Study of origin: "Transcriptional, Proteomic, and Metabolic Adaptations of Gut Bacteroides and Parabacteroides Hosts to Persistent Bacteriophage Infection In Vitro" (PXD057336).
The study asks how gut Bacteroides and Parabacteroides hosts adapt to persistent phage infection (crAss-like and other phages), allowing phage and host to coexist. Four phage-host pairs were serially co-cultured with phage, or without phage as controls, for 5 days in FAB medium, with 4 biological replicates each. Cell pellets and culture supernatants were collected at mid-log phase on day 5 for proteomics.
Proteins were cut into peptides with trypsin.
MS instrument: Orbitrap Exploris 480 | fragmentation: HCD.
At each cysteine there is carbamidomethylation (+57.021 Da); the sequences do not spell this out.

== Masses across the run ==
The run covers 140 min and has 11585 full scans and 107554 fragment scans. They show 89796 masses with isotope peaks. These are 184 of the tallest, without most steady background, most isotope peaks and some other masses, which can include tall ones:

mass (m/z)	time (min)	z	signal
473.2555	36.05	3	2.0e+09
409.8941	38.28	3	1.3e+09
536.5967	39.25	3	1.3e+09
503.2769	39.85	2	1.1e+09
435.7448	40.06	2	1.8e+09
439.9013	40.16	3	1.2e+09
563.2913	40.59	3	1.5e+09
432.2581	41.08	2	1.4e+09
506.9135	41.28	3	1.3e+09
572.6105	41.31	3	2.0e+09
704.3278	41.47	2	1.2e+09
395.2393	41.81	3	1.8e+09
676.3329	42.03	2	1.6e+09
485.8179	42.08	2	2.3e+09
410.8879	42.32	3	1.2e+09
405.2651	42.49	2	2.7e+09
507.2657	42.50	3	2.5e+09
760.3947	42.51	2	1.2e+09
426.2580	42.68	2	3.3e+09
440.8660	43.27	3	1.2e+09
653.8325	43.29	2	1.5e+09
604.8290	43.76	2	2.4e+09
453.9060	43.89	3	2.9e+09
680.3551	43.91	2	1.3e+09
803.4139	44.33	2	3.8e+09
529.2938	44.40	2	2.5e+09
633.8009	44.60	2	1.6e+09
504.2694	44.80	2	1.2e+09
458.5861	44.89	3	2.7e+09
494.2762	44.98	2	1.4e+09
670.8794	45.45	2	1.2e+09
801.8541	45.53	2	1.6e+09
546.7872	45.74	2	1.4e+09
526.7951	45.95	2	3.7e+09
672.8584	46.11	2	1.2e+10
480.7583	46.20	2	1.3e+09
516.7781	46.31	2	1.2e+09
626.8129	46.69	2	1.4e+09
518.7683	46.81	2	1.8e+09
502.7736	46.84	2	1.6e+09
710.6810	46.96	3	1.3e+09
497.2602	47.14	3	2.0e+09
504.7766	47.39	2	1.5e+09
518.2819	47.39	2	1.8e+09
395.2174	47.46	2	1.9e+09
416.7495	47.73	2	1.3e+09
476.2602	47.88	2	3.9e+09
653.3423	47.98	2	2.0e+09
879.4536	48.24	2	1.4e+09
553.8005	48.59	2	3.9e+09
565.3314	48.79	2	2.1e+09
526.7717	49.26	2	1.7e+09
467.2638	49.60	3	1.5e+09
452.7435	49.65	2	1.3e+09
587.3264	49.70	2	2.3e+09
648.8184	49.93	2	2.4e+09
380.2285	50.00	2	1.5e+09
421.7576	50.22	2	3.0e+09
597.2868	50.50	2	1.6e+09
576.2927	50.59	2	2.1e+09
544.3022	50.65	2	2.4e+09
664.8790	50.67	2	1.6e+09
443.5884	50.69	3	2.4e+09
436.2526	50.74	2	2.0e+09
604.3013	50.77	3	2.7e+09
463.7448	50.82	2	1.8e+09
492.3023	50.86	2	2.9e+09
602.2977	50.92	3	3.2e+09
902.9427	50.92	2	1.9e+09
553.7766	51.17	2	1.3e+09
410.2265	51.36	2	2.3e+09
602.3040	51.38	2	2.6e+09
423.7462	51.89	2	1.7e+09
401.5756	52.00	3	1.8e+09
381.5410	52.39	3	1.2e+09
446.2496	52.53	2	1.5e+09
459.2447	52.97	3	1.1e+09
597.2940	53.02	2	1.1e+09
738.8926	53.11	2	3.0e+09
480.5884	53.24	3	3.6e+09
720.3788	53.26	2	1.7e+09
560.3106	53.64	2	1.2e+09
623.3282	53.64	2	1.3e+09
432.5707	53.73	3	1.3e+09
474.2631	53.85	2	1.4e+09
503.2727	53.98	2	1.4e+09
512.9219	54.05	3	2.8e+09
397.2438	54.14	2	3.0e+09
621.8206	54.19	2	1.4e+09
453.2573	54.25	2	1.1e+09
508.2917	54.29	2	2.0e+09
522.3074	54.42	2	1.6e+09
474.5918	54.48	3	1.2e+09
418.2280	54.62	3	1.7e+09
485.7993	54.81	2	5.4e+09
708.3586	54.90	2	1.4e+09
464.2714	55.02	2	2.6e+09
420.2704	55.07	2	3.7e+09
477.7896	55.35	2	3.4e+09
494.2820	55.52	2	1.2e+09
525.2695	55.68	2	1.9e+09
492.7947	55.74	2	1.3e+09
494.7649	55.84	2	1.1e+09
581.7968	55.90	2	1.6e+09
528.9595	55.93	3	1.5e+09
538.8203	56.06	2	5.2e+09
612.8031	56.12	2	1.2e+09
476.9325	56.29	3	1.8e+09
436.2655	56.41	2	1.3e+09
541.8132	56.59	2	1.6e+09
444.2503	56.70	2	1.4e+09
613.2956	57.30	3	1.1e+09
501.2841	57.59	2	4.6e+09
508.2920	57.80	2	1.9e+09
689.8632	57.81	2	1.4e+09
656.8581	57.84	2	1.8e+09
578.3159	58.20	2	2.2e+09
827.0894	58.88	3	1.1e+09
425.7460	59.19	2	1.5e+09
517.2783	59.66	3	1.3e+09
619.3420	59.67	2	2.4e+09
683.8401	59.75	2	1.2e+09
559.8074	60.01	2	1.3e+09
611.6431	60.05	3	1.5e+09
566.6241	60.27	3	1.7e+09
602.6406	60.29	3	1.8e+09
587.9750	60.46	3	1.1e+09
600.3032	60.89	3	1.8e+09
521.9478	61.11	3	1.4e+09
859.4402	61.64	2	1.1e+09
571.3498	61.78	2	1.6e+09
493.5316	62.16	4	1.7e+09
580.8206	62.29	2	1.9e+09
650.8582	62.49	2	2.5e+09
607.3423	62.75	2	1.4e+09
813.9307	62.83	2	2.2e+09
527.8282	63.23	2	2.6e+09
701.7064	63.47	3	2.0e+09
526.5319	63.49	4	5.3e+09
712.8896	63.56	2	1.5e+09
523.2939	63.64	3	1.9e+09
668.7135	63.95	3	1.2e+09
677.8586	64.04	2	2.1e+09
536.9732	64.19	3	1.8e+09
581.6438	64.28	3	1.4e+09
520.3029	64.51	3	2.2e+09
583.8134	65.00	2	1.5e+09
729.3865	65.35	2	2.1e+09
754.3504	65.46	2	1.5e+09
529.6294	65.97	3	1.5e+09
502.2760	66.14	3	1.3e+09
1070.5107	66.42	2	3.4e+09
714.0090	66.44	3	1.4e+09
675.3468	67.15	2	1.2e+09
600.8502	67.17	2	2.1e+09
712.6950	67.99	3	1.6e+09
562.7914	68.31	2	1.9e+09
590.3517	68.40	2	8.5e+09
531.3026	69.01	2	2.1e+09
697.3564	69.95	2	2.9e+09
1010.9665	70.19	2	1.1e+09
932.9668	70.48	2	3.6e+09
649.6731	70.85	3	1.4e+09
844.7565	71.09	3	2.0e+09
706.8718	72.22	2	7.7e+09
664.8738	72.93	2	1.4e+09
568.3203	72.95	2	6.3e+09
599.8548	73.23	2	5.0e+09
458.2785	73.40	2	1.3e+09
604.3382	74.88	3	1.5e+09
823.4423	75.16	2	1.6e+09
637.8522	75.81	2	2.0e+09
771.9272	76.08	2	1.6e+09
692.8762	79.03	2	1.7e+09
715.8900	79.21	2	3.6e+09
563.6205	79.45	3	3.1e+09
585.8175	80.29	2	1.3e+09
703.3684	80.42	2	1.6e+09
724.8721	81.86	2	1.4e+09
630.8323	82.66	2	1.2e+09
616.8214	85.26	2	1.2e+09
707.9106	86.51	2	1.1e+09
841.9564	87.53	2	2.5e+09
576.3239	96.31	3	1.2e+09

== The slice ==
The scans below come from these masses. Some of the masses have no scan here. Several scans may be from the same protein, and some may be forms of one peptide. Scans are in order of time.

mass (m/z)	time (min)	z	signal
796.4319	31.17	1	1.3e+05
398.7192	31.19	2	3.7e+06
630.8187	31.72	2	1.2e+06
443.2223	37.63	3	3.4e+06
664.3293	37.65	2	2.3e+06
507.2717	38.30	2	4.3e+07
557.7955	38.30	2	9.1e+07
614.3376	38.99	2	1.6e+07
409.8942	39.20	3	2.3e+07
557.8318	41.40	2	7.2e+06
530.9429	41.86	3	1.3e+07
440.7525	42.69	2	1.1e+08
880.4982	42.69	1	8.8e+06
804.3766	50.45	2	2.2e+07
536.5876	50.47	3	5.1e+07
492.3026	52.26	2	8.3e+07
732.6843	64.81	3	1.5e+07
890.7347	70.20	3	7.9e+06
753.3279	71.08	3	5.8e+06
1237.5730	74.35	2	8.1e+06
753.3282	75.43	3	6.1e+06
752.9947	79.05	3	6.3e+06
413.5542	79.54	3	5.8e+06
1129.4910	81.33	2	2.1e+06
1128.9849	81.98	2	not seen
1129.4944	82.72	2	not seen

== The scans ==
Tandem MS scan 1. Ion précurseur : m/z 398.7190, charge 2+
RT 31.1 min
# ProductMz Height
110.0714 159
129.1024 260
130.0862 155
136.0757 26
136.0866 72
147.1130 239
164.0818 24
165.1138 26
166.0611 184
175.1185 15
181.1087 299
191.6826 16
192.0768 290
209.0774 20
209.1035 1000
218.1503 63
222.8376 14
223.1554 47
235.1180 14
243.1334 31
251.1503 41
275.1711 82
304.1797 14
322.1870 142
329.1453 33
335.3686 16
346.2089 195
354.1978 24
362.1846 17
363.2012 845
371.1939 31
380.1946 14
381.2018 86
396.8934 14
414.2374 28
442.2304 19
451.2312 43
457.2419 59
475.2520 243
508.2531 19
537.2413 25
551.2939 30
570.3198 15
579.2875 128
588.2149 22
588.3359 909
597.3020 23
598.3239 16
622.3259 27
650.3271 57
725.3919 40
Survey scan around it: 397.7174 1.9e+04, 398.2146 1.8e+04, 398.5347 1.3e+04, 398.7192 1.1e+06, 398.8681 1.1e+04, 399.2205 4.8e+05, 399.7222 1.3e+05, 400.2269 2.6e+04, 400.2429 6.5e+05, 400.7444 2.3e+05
Explained peaks:
mz,ion
147.1130,y1
218.1503,y2
275.1711,y3
346.2089,y4
475.2520,y5
588.3359,y6
725.3919,y7
363.2012,y7 2+
209.1035,b2
322.1870,b3
451.2312,b4
579.2875,b6
650.3271,b7
129.1024,y1-H2O
130.0862,y1-NH3
457.2419,y5-H2O
570.3198,y6-H2O
354.1978,y7-H2O 2+
304.1797,b3-H2O
181.1087,a2
551.2939,a6
223.1554,int HI-CO
243.1334,int IE
251.1503,int HI
329.1453,int EAGA
362.1846,int HIE-H2O
371.1939,int IEAG
380.1946,int HIE
110.0714,immonium H
Likeliest peptide: AHIEAGAK
ID confidence: 99%
Protein: Glyceraldehyde-3-phosphate dehydrogenase (gap, A0A415N8F4, Bacteroides intestinalis)

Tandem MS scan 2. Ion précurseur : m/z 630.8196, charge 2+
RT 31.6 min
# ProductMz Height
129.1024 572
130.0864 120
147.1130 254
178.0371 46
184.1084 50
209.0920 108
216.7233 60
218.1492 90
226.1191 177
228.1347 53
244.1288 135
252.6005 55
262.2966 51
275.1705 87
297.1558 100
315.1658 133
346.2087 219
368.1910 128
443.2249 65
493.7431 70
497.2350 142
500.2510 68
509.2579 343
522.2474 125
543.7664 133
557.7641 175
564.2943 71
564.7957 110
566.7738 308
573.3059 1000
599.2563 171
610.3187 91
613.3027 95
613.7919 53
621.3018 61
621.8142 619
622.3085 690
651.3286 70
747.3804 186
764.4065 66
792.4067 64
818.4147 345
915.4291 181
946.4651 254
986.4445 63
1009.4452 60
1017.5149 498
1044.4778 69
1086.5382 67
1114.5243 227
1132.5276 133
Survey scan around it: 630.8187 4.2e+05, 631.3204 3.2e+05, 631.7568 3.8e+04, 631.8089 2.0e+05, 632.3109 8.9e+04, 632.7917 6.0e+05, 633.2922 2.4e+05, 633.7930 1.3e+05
Relative to scan 1, the neutral mass is about 464.20 Da heavier. Shared peaks include scan 1's y1, y2, y3 and y4. Moved by the same mass: that scan's b4 to 915.4291 (b8 here), b7 to 1114.5243 (b11 here).
Explained peaks:
mz,ion
147.1130,y1
218.1492,y2
275.1705,y3
346.2087,y4
497.2350,y5
610.3187,y6
747.3804,y7
818.4147,y8
946.4651,y9
1017.5149,y10
509.2579,y10 2+
573.3059,y11 2+
244.1288,b2
315.1658,b3
443.2249,b4
651.3286,b6
764.4065,b7
915.4291,b8
493.7431,b9 2+
522.2474,b10 2+
1114.5243,b11
557.7641,b11 2+
129.1024,y1-H2O
130.0864,y1-NH3
500.2510,y10-H2O 2+
564.2943,y11-H2O 2+
564.7957,y11-NH3 2+
226.1191,b2-H2O
297.1558,b3-H2O
621.8142,precursor-H2O 2+
622.3085,precursor-NH3 2+
Likeliest peptide: DKAQAHIEAGAK plus a sodium ion in place of a proton (+21.982 Da), site not determined
ID confidence: 90%
Protein: Glyceraldehyde-3-phosphate dehydrogenase (gap, A0A415N8F4, Bacteroides intestinalis)

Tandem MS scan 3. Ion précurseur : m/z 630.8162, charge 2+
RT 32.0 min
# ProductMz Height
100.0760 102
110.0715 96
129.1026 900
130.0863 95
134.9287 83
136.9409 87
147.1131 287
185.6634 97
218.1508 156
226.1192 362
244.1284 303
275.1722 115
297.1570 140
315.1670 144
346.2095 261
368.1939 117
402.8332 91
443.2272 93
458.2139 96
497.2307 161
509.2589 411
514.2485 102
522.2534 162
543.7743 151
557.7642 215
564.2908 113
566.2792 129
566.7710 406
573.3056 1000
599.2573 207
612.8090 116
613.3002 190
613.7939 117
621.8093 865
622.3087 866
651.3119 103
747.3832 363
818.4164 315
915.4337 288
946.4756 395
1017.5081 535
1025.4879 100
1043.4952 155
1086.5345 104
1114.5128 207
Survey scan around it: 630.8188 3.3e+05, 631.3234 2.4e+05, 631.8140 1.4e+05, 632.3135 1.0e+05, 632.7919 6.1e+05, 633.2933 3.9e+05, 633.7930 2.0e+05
The same precursor as scan 2 and at about the same time. Recurring here: scan 2's y4, y5, y7, y8, y9, y10, y10 2+ and y11 2+.
Explained peaks:
mz,ion
147.1131,y1
218.1508,y2
275.1722,y3
346.2095,y4
497.2307,y5
747.3832,y7
818.4164,y8
946.4756,y9
1017.5081,y10
509.2589,y10 2+
573.3056,y11 2+
244.1284,b2
315.1670,b3
443.2272,b4
651.3119,b6
915.4337,b8
458.2139,b8 2+
1043.4952,b10
522.2534,b10 2+
1114.5128,b11
557.7642,b11 2+
129.1026,y1-H2O
130.0863,y1-NH3
564.2908,y11-H2O 2+
226.1192,b2-H2O
297.1570,b3-H2O
1025.4879,b10-H2O
1086.5345,a11
621.8093,precursor-H2O 2+
622.3087,precursor-NH3 2+
110.0715,immonium H
Likeliest peptide: DKAQAHIEAGAK plus a sodium ion in place of a proton (+21.982 Da), site not determined
ID confidence: 90%
Protein: Glyceraldehyde-3-phosphate dehydrogenase (gap, A0A415N8F4, Bacteroides intestinalis)

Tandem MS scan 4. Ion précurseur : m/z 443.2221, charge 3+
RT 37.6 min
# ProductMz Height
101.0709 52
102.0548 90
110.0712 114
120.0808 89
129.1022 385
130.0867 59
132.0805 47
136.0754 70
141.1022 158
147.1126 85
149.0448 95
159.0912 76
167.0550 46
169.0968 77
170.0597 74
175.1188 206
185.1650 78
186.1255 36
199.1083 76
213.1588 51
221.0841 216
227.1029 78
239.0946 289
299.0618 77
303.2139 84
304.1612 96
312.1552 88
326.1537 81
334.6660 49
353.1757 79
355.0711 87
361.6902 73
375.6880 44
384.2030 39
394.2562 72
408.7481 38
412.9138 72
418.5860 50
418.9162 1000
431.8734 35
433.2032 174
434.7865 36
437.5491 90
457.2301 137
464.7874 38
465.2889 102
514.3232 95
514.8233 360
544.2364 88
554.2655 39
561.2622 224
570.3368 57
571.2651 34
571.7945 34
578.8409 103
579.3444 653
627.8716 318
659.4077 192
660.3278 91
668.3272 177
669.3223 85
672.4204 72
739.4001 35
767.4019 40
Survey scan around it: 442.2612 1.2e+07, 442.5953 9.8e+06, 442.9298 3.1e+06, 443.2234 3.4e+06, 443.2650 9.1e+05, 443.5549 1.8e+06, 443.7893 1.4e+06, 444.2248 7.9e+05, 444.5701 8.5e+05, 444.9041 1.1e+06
Explained peaks:
mz,ion
175.1188,y1
304.1612,y2
433.2032,y3
561.2622,y4
660.3278,y5
457.2301,b3
668.3272,b5
334.6660,b5 2+
384.2030,b6 2+
544.2364,y4-NH3
326.1537,b5-NH3 2+
375.6880,b6-NH3 2+
437.5491,precursor-NH3 3+
101.0709,immonium Q
102.0548,immonium E
159.0912,immonium W
Likeliest peptide: WRNPNVQEER
ID confidence: 99%
Protein: 4-alpha-glucanotransferase (DWX27_15675, A0A3E4KYL9, Bacteroides intestinalis)

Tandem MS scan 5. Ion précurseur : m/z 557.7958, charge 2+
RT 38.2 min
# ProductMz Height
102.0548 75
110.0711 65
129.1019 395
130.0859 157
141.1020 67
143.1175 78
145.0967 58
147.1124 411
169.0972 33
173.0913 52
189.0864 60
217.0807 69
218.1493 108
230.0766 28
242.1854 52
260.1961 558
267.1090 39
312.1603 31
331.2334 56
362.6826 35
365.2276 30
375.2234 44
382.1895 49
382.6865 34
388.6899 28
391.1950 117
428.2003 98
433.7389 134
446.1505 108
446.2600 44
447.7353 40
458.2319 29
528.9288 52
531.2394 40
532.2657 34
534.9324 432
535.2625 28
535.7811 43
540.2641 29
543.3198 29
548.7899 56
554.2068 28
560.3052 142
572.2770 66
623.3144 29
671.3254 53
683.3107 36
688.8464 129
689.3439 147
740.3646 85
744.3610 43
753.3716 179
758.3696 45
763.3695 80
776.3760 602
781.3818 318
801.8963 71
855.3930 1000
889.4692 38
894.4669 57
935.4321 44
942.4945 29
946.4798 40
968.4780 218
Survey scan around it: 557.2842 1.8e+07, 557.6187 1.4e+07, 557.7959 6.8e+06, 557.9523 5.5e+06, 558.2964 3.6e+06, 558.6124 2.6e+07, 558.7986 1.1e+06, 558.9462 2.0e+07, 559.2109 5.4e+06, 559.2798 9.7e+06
Explained peaks:
mz,ion
147.1124,y1
260.1961,y2
375.2234,y3
446.2600,y4
942.4945,y8
173.0913,b2
458.2319,b4
572.2770,b5
740.3646,b7
855.3930,b8
428.2003,b8 2+
968.4780,b9
129.1019,y1-H2O
130.0859,y1-NH3
242.1854,y2-H2O
145.0967,a2
548.7899,precursor-H2O 2+
102.0548,immonium E
Likeliest peptide: TAERNPADLK
ID confidence: 99%
Protein: Glyceraldehyde-3-phosphate dehydrogenase (gap, A0A415N8F4, Bacteroides intestinalis)

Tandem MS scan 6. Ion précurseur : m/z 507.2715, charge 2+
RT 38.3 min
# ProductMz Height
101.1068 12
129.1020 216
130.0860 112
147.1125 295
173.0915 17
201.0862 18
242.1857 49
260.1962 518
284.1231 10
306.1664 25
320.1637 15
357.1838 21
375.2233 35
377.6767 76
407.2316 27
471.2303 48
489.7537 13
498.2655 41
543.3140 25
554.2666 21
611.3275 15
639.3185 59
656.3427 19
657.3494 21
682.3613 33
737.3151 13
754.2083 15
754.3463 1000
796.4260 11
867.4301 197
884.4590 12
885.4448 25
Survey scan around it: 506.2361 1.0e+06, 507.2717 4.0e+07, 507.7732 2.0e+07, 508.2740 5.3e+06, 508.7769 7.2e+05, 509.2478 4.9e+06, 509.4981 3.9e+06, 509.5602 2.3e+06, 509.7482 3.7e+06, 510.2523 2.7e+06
Relative to scan 5, the neutral mass is about 101.05 Da lighter. The two peak together, so the shorter may have broken off the longer in the ion source. Recurring here: scan 5's y1, y2 and y3. Shifted by that mass, divided by the ion's charge: that scan's b4 to 357.1838 (b3 here), b5 to 471.2303 (b4 here), b7 to 639.3185 (b6 here), b8 to 754.3463 (b7 here), b8 2+ to 377.6767 (b7 2+ here).
Explained peaks:
mz,ion
147.1125,y1
260.1962,y2
375.2233,y3
543.3140,y5
657.3494,y6
407.2316,y7 2+
201.0862,b2
357.1838,b3
471.2303,b4
639.3185,b6
320.1637,b6 2+
754.3463,b7
377.6767,b7 2+
867.4301,b8
129.1020,y1-H2O
130.0860,y1-NH3
242.1857,y2-H2O
796.4260,y7-NH3
737.3151,b7-NH3
173.0915,a2
611.3275,a6
498.2655,precursor-H2O 2+
284.1231,int PAD
101.1068,immonium K
Likeliest peptide: AERNPADLK
ID confidence: 99%
Protein: Glyceraldehyde-3-phosphate dehydrogenase (gap, A0A415N8F4, Bacteroides intestinalis)

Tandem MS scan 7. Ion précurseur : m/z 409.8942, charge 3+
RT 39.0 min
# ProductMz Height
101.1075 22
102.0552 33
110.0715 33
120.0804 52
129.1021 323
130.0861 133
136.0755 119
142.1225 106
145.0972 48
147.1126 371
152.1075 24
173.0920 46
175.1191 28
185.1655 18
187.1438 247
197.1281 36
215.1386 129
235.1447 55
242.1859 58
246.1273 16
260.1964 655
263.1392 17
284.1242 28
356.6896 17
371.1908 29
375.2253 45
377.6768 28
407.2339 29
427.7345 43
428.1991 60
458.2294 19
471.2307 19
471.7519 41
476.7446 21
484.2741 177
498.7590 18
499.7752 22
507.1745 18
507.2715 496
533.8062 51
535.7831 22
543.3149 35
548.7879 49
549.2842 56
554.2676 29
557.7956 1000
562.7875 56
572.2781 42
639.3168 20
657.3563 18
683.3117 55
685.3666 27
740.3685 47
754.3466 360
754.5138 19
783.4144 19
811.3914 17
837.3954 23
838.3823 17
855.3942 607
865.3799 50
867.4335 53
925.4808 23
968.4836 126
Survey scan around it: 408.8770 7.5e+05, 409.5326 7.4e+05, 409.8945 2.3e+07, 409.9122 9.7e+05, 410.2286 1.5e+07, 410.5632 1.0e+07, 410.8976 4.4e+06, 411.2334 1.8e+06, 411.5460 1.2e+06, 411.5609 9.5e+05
Against scan 5, the neutral mass is about 113.08 Da heavier. The peaks in common include that scan's y1, y2 and y3. Moved by the same mass: that scan's b5 to 685.3666 (b6 here), b8 to 968.4836 (b9 here).
Explained peaks:
mz,ion
147.1126,y1
260.1964,y2
375.2253,y3
543.3149,y5
657.3563,y6
407.2339,y7 2+
471.7519,y8 2+
507.2715,y9 2+
557.7956,y10 2+
215.1386,b2
685.3666,b6
968.4836,b9
129.1021,y1-H2O
130.0861,y1-NH3
242.1859,y2-H2O
925.4808,y8-NH3
498.7590,y9-NH3 2+
548.7879,y10-H2O 2+
549.2842,y10-NH3 2+
197.1281,b2-H2O
187.1438,a2
145.0972,int TA-CO
173.0920,int TA
284.1242,int PAD
471.2307,int AERN
101.1075,immonium K
102.0552,immonium E
Likeliest peptide: ITAERNPADLK
ID confidence: 99%
Protein: Glyceraldehyde-3-phosphate dehydrogenase (gap, A0A415N8F4, Bacteroides intestinalis)

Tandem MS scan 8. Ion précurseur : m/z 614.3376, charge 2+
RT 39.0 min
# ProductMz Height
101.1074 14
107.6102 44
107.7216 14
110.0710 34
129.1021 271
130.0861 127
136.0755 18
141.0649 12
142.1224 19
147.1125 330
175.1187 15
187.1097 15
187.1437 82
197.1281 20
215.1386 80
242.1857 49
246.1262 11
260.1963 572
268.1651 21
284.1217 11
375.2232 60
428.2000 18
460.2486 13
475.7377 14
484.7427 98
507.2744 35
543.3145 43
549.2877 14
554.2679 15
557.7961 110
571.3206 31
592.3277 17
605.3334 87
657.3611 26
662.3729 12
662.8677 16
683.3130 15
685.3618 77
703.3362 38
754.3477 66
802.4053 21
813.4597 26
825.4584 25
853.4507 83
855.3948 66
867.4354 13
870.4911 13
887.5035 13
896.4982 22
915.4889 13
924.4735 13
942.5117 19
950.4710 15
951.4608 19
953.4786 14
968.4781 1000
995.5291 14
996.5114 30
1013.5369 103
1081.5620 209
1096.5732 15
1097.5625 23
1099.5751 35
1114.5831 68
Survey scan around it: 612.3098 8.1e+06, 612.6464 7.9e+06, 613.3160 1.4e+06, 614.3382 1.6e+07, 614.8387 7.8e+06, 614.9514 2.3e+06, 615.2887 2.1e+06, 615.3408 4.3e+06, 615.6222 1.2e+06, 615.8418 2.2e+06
The same neutral mass as scan 7, in a different charge state and at about the same time. Recurring here: that scan's b9, y1, y2, y3, y5, y6, y9 2+ and y10 2+.
Explained peaks:
mz,ion
147.1125,y1
260.1963,y2
375.2232,y3
543.3145,y5
657.3611,y6
813.4597,y7
1013.5369,y9
507.2744,y9 2+
1114.5831,y10
557.7961,y10 2+
215.1386,b2
571.3206,b5
685.3618,b6
853.4507,b8
968.4781,b9
484.7427,b9 2+
1081.5620,b10
129.1021,y1-H2O
130.0861,y1-NH3
242.1857,y2-H2O
995.5291,y9-H2O
996.5114,y9-NH3
1096.5732,y10-H2O
1097.5625,y10-NH3
549.2877,y10-NH3 2+
197.1281,b2-H2O
268.1651,b3-H2O
950.4710,b9-H2O
951.4608,b9-NH3
475.7377,b9-H2O 2+
187.1437,a2
825.4584,a8
605.3334,precursor-H2O 2+
284.1217,int PAD
101.1074,immonium K
Likeliest peptide: ITAERNPADLK
ID confidence: 99%
Protein: Glyceraldehyde-3-phosphate dehydrogenase (gap, A0A415N8F4, Bacteroides intestinalis)

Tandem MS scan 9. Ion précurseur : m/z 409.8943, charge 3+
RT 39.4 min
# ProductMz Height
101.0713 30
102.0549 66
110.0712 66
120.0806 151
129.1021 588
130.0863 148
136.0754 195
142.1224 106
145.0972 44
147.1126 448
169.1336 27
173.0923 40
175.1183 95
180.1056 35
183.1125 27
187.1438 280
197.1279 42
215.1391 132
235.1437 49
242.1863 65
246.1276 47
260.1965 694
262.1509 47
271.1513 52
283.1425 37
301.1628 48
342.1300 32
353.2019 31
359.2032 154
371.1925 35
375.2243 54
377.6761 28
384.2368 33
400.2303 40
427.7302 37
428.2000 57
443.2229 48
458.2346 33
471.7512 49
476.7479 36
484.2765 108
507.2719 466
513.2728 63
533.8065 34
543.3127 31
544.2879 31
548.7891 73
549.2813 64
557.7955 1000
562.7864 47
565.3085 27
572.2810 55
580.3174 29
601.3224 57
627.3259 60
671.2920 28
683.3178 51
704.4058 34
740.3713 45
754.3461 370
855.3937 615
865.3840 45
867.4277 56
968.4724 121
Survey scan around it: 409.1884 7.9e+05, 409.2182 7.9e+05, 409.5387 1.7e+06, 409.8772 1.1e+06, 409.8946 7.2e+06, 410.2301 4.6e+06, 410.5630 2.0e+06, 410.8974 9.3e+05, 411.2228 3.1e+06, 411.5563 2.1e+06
Same precursor as scan 7 and at about the same time. The peaks in common include scan 7's b9, y1, y2, y3, y5, y8 2+, y9 2+ and y10 2+.
Explained peaks:
mz,ion
147.1126,y1
260.1965,y2
375.2243,y3
543.3127,y5
471.7512,y8 2+
507.2719,y9 2+
557.7955,y10 2+
215.1391,b2
968.4724,b9
129.1021,y1-H2O
130.0863,y1-NH3
242.1863,y2-H2O
548.7891,y10-H2O 2+
549.2813,y10-NH3 2+
197.1279,b2-H2O
187.1438,a2
145.0972,int TA-CO
173.0923,int TA
271.1513,int RN
458.2346,int TAER
102.0549,immonium E
Likeliest peptide: ITAERNPADLK
ID confidence: 99%
Protein: Glyceraldehyde-3-phosphate dehydrogenase (gap, A0A415N8F4, Bacteroides intestinalis)

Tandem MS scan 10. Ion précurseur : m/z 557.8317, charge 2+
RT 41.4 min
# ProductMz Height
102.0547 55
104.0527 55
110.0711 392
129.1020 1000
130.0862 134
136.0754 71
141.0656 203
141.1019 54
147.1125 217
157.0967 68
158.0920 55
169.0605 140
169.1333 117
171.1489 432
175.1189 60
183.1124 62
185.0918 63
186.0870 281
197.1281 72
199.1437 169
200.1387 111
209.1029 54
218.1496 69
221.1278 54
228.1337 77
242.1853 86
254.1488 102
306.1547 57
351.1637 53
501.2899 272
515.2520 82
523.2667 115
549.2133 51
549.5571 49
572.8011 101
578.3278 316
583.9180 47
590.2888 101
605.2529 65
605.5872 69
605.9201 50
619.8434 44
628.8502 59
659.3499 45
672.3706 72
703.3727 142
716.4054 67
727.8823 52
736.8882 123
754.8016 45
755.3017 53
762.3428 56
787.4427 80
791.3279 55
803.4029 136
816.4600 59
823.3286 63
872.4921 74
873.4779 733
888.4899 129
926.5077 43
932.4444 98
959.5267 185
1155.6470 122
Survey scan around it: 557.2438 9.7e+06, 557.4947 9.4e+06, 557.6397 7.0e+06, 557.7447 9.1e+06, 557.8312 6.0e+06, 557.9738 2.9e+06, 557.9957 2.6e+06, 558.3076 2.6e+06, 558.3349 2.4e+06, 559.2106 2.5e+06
Explained peaks:
mz,ion
175.1189,y1
590.2888,y5
703.3727,y6
816.4600,y7
873.4779,y8
501.2899,y9 2+
242.1853,b2
158.0920,y1-NH3
102.0547,immonium E
Likeliest peptide: IKGLIEQTGR
ID confidence: 99%
Protein: 4-alpha-glucanotransferase (DWX27_15675, A0A3E4KYL9, Bacteroides intestinalis)
Probably mixed in: VVESTPVATAGVRQEK, 3+, precursor 557.64. Ions: y1 147.1125, b2 199.1437, y6 716.4054, y7 787.4427, y8 888.4899, y9 959.5267, y11 1155.6470

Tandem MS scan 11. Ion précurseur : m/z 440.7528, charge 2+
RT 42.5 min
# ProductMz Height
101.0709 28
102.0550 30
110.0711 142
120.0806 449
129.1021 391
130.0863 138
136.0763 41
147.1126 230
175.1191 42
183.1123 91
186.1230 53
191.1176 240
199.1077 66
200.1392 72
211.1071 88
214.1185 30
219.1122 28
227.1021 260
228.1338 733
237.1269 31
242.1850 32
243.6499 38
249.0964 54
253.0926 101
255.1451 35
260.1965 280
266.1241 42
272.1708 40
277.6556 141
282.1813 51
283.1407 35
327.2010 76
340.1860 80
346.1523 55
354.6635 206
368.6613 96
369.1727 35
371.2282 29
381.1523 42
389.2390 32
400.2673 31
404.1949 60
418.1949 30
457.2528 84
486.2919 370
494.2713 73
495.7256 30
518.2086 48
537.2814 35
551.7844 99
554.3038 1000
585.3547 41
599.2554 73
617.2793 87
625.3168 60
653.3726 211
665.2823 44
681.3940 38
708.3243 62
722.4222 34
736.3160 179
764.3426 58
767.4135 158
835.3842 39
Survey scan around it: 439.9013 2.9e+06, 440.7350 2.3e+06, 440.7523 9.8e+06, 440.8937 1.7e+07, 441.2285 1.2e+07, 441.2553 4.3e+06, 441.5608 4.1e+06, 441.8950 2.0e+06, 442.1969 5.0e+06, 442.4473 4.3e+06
Explained peaks:
mz,ion
175.1191,y1
272.1708,y2
457.2528,y4
554.3038,y5
277.6556,y5 2+
653.3726,y6
767.4135,y7
228.1338,b2
327.2010,b3
255.1451,y2-NH3
537.2814,y5-NH3
211.1071,b2-NH3
200.1392,a2
283.1407,int PAN
Likeliest peptide: INVPANPR
ID confidence: 99%
Protein: 4-alpha-glucanotransferase (DWX27_15675, A0A3E4KYL9, Bacteroides intestinalis)
Probably mixed in: AFDHQHVPEIK, 3+, precursor 440.89. Ions: y1 147.1126, b2 219.1122, y2 260.1965, y3 389.2390, y4 486.2919, b5 599.2554, y6 722.4222, b6 736.3160, b7 835.3842

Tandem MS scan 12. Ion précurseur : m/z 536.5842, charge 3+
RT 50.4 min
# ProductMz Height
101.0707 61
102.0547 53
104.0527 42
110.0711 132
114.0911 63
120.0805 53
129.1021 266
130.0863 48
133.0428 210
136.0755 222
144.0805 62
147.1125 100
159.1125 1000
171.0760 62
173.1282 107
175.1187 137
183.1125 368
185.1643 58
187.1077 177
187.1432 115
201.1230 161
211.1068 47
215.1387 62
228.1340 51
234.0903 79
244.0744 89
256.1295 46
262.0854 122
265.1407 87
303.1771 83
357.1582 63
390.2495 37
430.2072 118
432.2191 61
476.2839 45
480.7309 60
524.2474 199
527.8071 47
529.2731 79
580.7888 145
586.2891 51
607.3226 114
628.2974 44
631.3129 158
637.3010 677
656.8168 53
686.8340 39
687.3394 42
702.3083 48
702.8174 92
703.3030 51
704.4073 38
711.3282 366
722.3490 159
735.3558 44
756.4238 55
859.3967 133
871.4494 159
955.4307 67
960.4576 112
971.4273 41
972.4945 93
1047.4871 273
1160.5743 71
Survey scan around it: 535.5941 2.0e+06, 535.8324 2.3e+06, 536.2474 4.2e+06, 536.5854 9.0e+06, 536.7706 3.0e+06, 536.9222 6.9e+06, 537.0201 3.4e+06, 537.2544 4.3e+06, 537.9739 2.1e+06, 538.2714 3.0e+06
Explained peaks:
mz,ion
175.1187,y1
476.2839,y4
607.3226,y5
722.3490,y6
430.2072,y7 2+
960.4576,y8
480.7309,y8 2+
1047.4871,y9
524.2474,y9 2+
1160.5743,y10
580.7888,y10 2+
631.3129,y11 2+
711.3282,y12 2+
187.1077,b2
702.8174,y12-NH3 2+
159.1125,a2
173.1282,int IS-CO
183.1125,int IS-H2O
187.1432,int TI-CO
201.1230,int IS
215.1387,int TI
234.0903,int CT-CO
244.0744,int CT-H2O
262.0854,int CT
104.0527,immonium M
110.0711,immonium H
133.0428,immonium C(cam)
Likeliest peptide: SVCTISTHDMSTLR
ID confidence: 90%
Protein: 4-alpha-glucanotransferase (DWX27_15675, A0A3E4KYL9, Bacteroides intestinalis)

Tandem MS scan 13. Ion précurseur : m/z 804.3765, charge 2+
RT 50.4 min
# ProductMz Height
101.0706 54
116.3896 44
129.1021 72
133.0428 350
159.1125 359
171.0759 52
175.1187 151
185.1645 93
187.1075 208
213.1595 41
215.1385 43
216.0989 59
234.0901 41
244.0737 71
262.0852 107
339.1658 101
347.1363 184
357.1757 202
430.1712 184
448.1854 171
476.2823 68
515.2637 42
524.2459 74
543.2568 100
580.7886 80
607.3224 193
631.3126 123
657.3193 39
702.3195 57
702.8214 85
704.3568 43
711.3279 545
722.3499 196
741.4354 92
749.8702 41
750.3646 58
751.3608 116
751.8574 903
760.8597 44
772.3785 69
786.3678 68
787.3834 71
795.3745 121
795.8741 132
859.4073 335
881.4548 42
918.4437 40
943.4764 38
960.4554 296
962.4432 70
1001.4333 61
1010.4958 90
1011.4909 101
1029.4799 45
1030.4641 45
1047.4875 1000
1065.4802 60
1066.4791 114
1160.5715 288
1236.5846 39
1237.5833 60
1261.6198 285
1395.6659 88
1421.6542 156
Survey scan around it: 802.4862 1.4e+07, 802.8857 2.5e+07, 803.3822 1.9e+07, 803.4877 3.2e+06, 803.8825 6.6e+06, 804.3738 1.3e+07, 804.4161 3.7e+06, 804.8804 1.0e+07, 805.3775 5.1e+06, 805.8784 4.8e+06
The same neutral mass as scan 12, in a different charge state and at about the same time. Recurring here: that scan's y6, y8, y9, y9 2+, y10, y10 2+, y11 2+ and y12 2+.
Explained peaks:
mz,ion
175.1187,y1
476.2823,y4
607.3224,y5
722.3499,y6
859.4073,y7
960.4554,y8
1047.4875,y9
524.2459,y9 2+
1160.5715,y10
580.7886,y10 2+
1261.6198,y11
631.3126,y11 2+
1421.6542,y12
711.3279,y12 2+
760.8597,y13 2+
187.1075,b2
347.1363,b3
448.1854,b4
1001.4333,b9
1029.4799,y9-H2O
1030.4641,y9-NH3
702.3195,y12-H2O 2+
702.8214,y12-NH3 2+
751.8574,y13-H2O 2+
430.1712,b4-H2O
543.2568,b5-H2O
159.1125,a2
795.3745,precursor-H2O 2+
215.1385,int TI
234.0901,int CT-CO
244.0737,int CT-H2O
262.0852,int CT
133.0428,immonium C(cam)
795.8741,precursor-H2O 2+ isotope
Likeliest peptide: SVCTISTHDMSTLR
ID confidence: 99%
Protein: 4-alpha-glucanotransferase (DWX27_15675, A0A3E4KYL9, Bacteroides intestinalis)

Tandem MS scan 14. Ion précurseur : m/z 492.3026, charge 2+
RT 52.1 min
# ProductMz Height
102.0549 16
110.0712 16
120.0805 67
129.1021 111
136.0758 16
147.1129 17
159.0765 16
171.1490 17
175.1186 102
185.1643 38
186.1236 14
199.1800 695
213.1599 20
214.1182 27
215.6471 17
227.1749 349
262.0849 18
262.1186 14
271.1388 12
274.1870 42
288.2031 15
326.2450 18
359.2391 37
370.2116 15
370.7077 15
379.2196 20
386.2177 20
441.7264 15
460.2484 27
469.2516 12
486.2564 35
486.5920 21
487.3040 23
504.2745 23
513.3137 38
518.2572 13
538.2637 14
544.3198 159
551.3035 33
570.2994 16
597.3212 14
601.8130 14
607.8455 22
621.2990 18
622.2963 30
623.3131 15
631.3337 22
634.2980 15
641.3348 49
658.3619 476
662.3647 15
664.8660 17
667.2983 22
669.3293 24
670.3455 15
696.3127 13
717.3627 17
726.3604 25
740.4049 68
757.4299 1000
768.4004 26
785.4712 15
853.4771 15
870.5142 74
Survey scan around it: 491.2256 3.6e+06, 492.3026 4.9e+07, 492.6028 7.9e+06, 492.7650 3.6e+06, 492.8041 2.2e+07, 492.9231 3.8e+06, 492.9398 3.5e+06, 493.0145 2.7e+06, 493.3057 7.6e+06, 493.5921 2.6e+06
Explained peaks:
mz,ion
175.1186,y1
288.2031,y2
359.2391,y3
544.3198,y5
658.3619,y6
757.4299,y7
379.2196,y7 2+
870.5142,y8
227.1749,b2
326.2450,b3
641.3348,y6-NH3
740.4049,y7-NH3
370.7077,y7-NH3 2+
199.1800,a2
185.1643,int IV-CO
186.1236,int VN-CO
213.1599,int IV
214.1182,int VN
271.1388,int VNG
Likeliest peptide: LIVNGQAIR
ID confidence: 99%
Protein: Glyceraldehyde-3-phosphate dehydrogenase (gap, A0A415N8F4, Bacteroides intestinalis)

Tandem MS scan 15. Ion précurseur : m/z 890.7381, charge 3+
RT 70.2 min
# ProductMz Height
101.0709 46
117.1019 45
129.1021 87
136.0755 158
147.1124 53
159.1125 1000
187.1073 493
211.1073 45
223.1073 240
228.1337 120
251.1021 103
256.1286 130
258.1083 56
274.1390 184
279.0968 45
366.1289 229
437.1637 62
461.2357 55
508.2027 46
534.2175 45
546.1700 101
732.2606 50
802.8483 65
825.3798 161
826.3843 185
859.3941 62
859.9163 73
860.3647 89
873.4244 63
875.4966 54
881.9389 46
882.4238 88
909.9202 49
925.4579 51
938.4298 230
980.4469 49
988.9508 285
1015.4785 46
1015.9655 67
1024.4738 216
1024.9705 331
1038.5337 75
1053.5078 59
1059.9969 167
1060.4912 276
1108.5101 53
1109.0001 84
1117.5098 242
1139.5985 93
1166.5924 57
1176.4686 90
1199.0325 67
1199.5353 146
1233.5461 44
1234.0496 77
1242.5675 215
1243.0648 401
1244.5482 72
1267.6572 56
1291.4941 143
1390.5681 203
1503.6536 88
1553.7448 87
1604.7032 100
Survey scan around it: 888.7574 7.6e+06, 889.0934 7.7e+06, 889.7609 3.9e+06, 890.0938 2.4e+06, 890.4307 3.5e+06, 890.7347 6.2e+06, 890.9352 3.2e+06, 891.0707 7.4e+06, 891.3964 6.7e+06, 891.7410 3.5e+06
Explained peaks: none made
Likeliest peptide: unidentified

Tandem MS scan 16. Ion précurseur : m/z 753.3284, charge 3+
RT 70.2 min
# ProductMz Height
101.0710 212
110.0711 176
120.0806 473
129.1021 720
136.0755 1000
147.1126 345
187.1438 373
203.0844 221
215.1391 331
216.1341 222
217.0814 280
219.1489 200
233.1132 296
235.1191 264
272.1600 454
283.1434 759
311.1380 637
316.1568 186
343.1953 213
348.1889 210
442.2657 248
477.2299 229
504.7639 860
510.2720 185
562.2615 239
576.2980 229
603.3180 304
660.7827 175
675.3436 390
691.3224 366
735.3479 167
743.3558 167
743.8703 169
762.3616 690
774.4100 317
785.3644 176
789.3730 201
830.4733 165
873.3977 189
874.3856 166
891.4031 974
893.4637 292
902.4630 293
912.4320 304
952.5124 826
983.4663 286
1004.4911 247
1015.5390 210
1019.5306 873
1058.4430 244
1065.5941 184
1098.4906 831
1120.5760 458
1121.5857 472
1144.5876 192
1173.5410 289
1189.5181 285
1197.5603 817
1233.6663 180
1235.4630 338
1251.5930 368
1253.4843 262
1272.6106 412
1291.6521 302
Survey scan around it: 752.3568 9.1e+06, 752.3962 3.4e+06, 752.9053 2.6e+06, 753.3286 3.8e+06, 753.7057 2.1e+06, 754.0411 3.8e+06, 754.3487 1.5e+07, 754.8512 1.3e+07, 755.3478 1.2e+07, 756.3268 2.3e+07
Explained peaks:
mz,ion
147.1126,y1
348.1889,y3
477.2299,y4
576.2980,y5
691.3224,y6
762.3616,y7
891.4031,y8
1004.4911,y9
1253.4843,b11
129.1021,y1-H2O
216.1341,y2-H2O
873.3977,y8-H2O
874.3856,y8-NH3
272.1600,int GTI
101.0710,immonium Q
110.0711,immonium H
120.0806,immonium F
136.0755,immonium Y
Likeliest peptide: YDTMHGQFDGTIEADVENSK as its M+1 isotope
ID confidence: 75%
Alternative assignments: YDTM(ox)HGQFNGSIEADVENSK (15%)
Different peptides fit this precursor.
Protein: Glyceraldehyde-3-phosphate dehydrogenase (gap, A0A415N8F4, Bacteroides intestinalis), if the peptide is right

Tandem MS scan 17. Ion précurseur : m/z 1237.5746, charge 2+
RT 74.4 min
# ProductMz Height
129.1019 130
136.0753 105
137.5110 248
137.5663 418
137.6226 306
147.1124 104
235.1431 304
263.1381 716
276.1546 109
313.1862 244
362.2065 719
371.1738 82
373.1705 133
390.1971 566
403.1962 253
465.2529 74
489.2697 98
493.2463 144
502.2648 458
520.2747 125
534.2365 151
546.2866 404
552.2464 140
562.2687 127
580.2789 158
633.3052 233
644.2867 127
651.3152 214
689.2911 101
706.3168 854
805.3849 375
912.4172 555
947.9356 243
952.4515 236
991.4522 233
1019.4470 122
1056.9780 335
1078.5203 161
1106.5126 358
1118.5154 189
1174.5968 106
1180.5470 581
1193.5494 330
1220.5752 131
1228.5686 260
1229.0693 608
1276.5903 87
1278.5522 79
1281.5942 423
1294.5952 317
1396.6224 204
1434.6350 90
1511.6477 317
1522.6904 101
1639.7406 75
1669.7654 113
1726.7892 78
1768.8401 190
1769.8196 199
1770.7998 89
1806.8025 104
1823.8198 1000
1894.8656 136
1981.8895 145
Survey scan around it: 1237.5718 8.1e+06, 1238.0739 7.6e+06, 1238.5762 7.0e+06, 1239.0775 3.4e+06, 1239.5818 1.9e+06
Explained peaks:
mz,ion
147.1124,y1
276.1546,y2
390.1971,y3
489.2697,y4
546.2866,y5
706.3168,y6
805.3849,y7
952.4515,y8
1180.5470,y10
1281.5942,y11
1396.6224,y12
1511.6477,y13
1639.7406,y14
1726.7892,y15
1823.8198,y16
912.4172,y16 2+
1894.8656,y17
947.9356,y17 2+
1981.8895,y18
991.4522,y18 2+
1056.9780,y19 2+
1106.5126,y20 2+
263.1381,b2
362.2065,b3
493.2463,b4
580.2789,b5
651.3152,b6
1078.5203,b10
1193.5494,b11
1294.5952,b12
1522.6904,b14
1669.7654,b15
1768.8401,b16
129.1019,y1-H2O
373.1705,y3-NH3
689.2911,y6-NH3
1806.8025,y16-NH3
562.2687,b5-H2O
633.3052,b6-H2O
1276.5903,b12-H2O
235.1431,a2
465.2529,a4
1228.5686,precursor-H2O 2+
1229.0693,precursor-NH3 2+
313.1862,int PSK
644.2867,int PSKDDT
136.0753,immonium Y
Likeliest peptide: YVVMSAPSKDDTPMFVCGVNEK
ID confidence: 99%
Protein: Glyceraldehyde-3-phosphate dehydrogenase (gap, A0A415N8F4, Bacteroides intestinalis)

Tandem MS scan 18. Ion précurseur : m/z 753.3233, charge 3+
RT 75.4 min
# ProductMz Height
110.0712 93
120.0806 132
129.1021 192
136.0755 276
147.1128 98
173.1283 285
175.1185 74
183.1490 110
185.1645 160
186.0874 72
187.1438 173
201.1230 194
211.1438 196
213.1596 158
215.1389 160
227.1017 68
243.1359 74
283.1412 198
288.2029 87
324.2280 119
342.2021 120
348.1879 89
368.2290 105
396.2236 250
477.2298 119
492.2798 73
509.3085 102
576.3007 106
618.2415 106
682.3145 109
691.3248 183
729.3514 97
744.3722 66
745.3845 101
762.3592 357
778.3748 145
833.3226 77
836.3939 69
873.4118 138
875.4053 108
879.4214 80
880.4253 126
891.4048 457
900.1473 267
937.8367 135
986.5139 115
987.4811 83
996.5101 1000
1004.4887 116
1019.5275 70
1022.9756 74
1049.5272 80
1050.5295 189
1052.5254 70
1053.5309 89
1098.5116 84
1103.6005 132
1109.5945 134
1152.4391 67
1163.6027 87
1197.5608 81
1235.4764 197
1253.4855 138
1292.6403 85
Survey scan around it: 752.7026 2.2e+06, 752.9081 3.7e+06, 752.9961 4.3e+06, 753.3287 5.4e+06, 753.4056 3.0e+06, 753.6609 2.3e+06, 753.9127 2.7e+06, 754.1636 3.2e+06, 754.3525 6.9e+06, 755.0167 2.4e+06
Explained peaks:
mz,ion
147.1128,y1
348.1879,y3
477.2298,y4
576.3007,y5
691.3248,y6
762.3592,y7
891.4048,y8
1004.4887,y9
833.3226,b7
1152.4391,b10
1253.4855,b11
129.1021,y1-H2O
1235.4764,b11-H2O
618.2415,b11-H2O 2+
110.0712,immonium H
120.0806,immonium F
136.0755,immonium Y
Likeliest peptide: YDTMHGQFDGTIEADVENSK as its M+1 isotope
ID confidence: 90%
Protein: Glyceraldehyde-3-phosphate dehydrogenase (gap, A0A415N8F4, Bacteroides intestinalis)
Probably mixed in: LVELGLTPNADAYK, 2+, precursor 752.41. Ions: b2 213.1596, b3 342.2021, y7 778.3748, y8 879.4214, y10 1049.5272

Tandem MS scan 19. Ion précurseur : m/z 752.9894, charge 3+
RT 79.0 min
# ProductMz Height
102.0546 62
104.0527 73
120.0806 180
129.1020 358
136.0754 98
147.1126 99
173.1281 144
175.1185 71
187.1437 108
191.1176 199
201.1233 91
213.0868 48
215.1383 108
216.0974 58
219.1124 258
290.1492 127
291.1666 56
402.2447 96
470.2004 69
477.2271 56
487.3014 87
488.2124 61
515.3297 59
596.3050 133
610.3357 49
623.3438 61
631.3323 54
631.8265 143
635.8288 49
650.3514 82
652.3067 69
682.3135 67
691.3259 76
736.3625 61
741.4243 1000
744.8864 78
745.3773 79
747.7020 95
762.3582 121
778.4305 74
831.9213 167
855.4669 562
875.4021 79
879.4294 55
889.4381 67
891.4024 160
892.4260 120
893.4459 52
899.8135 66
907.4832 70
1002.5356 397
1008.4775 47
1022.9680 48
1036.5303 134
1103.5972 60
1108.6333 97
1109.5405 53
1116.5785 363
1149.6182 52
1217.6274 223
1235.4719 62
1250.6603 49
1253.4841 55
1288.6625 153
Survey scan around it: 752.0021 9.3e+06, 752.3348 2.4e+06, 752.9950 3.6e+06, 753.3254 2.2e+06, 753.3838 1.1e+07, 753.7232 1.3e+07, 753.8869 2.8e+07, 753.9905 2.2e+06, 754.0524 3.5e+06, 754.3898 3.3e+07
Explained peaks:
mz,ion
147.1126,y1
477.2271,y4
691.3259,y6
762.3582,y7
891.4024,y8
1253.4841,b11
129.1020,y1-H2O
1235.4719,b11-H2O
102.0546,immonium E
104.0527,immonium M
120.0806,immonium F
136.0754,immonium Y
Likeliest peptide: YDTMHGQFDGTIEADVENSK
ID confidence: 90%
Protein: Glyceraldehyde-3-phosphate dehydrogenase (gap, A0A415N8F4, Bacteroides intestinalis)
Probably mixed in: AFATNFNPEINIR, 2+, precursor 753.89. Ions: y1 175.1185, b2 219.1124, b3 290.1492, y3 402.2447, y4 515.3297, b6 652.3067, y6 741.4243, y7 855.4669, y8 1002.5356, y9 1116.5785, y10 1217.6274, y11 1288.6625

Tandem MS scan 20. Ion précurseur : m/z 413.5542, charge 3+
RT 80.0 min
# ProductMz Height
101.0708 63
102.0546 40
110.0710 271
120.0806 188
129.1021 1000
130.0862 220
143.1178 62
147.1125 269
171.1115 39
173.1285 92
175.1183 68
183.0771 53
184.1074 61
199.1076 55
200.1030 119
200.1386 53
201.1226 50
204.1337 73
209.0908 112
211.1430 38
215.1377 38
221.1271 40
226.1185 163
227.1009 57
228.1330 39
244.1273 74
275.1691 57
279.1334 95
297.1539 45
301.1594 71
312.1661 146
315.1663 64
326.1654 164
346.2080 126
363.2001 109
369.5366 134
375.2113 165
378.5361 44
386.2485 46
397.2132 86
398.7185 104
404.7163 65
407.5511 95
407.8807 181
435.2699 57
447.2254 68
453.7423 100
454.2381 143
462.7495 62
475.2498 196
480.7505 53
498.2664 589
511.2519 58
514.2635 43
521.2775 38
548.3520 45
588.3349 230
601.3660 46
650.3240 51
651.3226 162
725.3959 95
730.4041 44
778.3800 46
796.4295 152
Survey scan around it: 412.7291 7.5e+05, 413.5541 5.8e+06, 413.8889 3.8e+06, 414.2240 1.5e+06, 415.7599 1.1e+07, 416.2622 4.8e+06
Relative to scan 3, the neutral mass is about 21.98 Da lighter. Shared peaks include that scan's b2, b3, b6, y1, y3 and y4. Shifted by that mass, divided by the ion's charge: scan 3's b8 2+ to 447.2254, b10 2+ to 511.2519, y5 to 475.2498, y7 to 725.3959, y8 to 796.4295.
Explained peaks:
mz,ion
147.1125,y1
275.1691,y3
346.2080,y4
475.2498,y5
588.3349,y6
725.3959,y7
363.2001,y7 2+
796.4295,y8
398.7185,y8 2+
462.7495,y9 2+
498.2664,y10 2+
375.2113,y11 3+
244.1273,b2
315.1663,b3
514.2635,b5
651.3226,b6
326.1654,b6 2+
447.2254,b8 2+
511.2519,b10 2+
129.1021,y1-H2O
130.0862,y1-NH3
200.1386,y2-H2O
201.1226,y2-NH3
453.7423,y9-H2O 2+
454.2381,y9-NH3 2+
226.1185,b2-H2O
227.1009,b2-NH3
297.1539,b3-H2O
407.5511,precursor-H2O 3+
407.8807,precursor-NH3 3+
200.1030,int AQ
101.0708,immonium Q
102.0546,immonium E
110.0710,immonium H
Likeliest peptide: DKAQAHIEAGAK
ID confidence: 99%
Protein: Glyceraldehyde-3-phosphate dehydrogenase (gap, A0A415N8F4, Bacteroides intestinalis)

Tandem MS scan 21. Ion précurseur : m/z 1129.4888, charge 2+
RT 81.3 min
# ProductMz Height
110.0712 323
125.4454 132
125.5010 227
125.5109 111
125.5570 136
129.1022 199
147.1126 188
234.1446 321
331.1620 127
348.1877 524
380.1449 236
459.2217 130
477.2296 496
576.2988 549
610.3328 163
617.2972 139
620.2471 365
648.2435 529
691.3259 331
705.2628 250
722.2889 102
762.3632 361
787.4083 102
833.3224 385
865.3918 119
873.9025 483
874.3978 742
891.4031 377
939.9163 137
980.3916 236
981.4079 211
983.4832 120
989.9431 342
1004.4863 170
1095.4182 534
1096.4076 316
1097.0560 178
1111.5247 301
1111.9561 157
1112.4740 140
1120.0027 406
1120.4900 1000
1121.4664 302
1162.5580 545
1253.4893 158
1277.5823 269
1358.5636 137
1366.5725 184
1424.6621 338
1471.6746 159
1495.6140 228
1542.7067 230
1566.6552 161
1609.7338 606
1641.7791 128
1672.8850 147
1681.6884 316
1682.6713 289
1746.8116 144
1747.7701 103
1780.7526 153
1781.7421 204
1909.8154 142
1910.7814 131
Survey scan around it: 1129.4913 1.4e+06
Explained peaks:
mz,ion
147.1126,y1
234.1446,y2
348.1877,y3
477.2296,y4
576.2988,y5
691.3259,y6
762.3632,y7
891.4031,y8
1004.4863,y9
1162.5580,y11
1277.5823,y12
1424.6621,y13
1609.7338,y15
873.9025,y16 2+
989.9431,y18 2+
380.1449,b3
648.2435,b5
705.2628,b6
833.3224,b7
980.3916,b8
1095.4182,b9
1253.4893,b11
1366.5725,b12
1495.6140,b13
1566.6552,b14
1681.6884,b15
1780.7526,b16
129.1022,y1-H2O
331.1620,y3-NH3
459.2217,y4-H2O
865.3918,y16-NH3 2+
620.2471,a5
110.0712,immonium H
874.3978,y16 2+ isotope
1781.7421,b16 isotope
Likeliest peptide: YDTMHGQFDGTIEADVENSK as its M+1 isotope
ID confidence: 90%
Protein: Glyceraldehyde-3-phosphate dehydrogenase (gap, A0A415N8F4, Bacteroides intestinalis)

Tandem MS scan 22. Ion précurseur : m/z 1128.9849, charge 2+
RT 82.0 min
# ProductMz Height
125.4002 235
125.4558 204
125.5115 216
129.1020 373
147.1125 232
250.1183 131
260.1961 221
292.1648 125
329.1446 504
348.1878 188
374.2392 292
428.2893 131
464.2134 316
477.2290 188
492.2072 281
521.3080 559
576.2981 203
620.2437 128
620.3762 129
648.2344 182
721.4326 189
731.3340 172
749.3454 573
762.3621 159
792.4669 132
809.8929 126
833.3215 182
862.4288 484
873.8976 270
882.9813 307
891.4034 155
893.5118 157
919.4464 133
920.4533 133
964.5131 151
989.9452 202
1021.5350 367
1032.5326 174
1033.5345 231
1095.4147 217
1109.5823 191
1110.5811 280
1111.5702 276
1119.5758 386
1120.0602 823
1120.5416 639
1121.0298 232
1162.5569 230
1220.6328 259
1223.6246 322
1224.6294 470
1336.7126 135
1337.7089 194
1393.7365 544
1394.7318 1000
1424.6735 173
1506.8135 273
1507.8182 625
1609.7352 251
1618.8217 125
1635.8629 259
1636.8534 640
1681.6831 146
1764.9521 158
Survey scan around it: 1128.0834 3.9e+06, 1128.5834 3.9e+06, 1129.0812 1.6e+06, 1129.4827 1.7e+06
The same neutral mass as scan 19, at another charge, but 3 min later. Recurring here: that scan's y1, y4, y7 and y8.
Explained peaks:
mz,ion
147.1125,y1
348.1878,y3
477.2290,y4
576.2981,y5
762.3621,y7
891.4034,y8
1162.5569,y11
1609.7352,y15
873.8976,y16 2+
989.9452,y18 2+
833.3215,b7
1095.4147,b9
1681.6831,b15
129.1020,y1-H2O
Likeliest peptide: YDTMHGQFDGTIEADVENSK
ID confidence: 99%
Protein: Glyceraldehyde-3-phosphate dehydrogenase (gap, A0A415N8F4, Bacteroides intestinalis)
Probably mixed in: VDNYKELGLNSETATVFNLK, 2+, precursor 1128.08. Ions: y2 260.1961, b3 329.1446, y3 374.2392, b4 492.2072, y4 521.3080, y5 620.3762, b6 749.3454, b7 862.4288, y8 893.5118, b8 919.4464, b9 1032.5326, y10 1109.5823, y11 1223.6246, y12 1336.7126, y13 1393.7365, y14 1506.8135, y15 1635.8629

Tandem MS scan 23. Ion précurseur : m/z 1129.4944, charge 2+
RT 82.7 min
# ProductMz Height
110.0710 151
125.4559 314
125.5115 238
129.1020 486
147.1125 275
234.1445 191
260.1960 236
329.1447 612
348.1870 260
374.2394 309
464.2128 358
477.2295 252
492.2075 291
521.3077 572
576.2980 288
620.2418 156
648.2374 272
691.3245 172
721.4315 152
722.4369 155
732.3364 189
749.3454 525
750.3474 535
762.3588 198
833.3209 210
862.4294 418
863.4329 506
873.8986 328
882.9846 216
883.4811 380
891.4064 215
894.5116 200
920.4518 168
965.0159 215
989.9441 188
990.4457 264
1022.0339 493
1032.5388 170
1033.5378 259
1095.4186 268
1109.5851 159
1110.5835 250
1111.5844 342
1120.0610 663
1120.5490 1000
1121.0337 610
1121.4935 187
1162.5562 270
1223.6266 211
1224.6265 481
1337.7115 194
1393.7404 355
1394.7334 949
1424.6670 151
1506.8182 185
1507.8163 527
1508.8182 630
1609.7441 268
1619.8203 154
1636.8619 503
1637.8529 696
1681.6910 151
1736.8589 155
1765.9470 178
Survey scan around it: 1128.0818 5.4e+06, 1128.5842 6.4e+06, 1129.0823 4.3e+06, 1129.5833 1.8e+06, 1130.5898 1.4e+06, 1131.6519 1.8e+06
Explained peaks:
mz,ion
147.1125,y1
234.1445,y2
348.1870,y3
477.2295,y4
576.2980,y5
691.3245,y6
762.3588,y7
891.4064,y8
1162.5562,y11
1609.7441,y15
873.8986,y16 2+
989.9441,y18 2+
648.2374,b5
833.3209,b7
1095.4186,b9
1681.6910,b15
129.1020,y1-H2O
110.0710,immonium H
990.4457,y18 2+ isotope
Likeliest peptide: YDTMHGQFDGTIEADVENSK as its M+1 isotope
ID confidence: 90%
Protein: Glyceraldehyde-3-phosphate dehydrogenase (gap, A0A415N8F4, Bacteroides intestinalis)
Probably mixed in: VDNYKELGLNSETATVFNLK, 2+, precursor 1128.08. Ions: y2 260.1960, b3 329.1447, y3 374.2394, b4 492.2075, y4 521.3077, b6 749.3454, b7 862.4294, b9 1032.5388, y10 1109.5851, y11 1223.6266, y14 1506.8182

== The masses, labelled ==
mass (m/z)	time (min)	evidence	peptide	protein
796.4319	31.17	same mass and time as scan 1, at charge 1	AHIEAGAK	gap
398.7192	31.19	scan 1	AHIEAGAK	gap
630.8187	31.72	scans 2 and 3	DKAQAHIEAGAK with a sodium ion in place of a proton (+21.982 Da) (unlocalised)	gap
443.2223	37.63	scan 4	WRNPNVQEER	4-alpha-glucanotransferase (A0A3E4KYL9)
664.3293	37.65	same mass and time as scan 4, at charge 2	WRNPNVQEER	4-alpha-glucanotransferase (A0A3E4KYL9)
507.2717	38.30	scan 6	AERNPADLK	gap
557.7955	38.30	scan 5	TAERNPADLK	gap
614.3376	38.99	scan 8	ITAERNPADLK	gap
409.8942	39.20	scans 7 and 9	ITAERNPADLK	gap
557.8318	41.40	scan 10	IKGLIEQTGR	4-alpha-glucanotransferase (A0A3E4KYL9)
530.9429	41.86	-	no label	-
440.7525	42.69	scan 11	INVPANPR	4-alpha-glucanotransferase (A0A3E4KYL9)
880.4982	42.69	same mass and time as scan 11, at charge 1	INVPANPR	4-alpha-glucanotransferase (A0A3E4KYL9)
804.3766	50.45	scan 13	SVCTISTHDMSTLR	4-alpha-glucanotransferase (A0A3E4KYL9)
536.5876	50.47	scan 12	SVCTISTHDMSTLR	4-alpha-glucanotransferase (A0A3E4KYL9)
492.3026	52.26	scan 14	LIVNGQAIR	gap
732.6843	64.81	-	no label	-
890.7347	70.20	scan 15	no label	-
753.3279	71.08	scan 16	YDTMHGQFDGTIEADVENSK as its M+1 isotope (uncertain)	gap, if the peptide is right
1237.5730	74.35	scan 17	YVVMSAPSKDDTPMFVCGVNEK	gap
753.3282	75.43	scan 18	YDTMHGQFDGTIEADVENSK as its M+1 isotope	gap
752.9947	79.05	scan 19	YDTMHGQFDGTIEADVENSK	gap
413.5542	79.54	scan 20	DKAQAHIEAGAK	gap
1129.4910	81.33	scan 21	YDTMHGQFDGTIEADVENSK as its M+1 isotope	gap
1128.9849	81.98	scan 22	YDTMHGQFDGTIEADVENSK	gap
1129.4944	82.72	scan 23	YDTMHGQFDGTIEADVENSK as its M+1 isotope	gap

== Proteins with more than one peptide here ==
- Scans 1, 2, 3, 5, 6, 7, 8, 9, 14, 17, 18, 19, 20, 21, 22 and 23: 8 peptides of Glyceraldehyde-3-phosphate dehydrogenase (gap, A0A415N8F4, Bacteroides intestinalis). These scans cover residues 46-85 and 105-138 of its 336 residues. Scan 16 may belong here too.
- Scans 4, 10, 11, 12 and 13: 4 peptides of 4-alpha-glucanotransferase (DWX27_15675, A0A3E4KYL9, Bacteroides intestinalis). These scans cover residues 772-785, 847-864 and 888-897 of its 899 residues.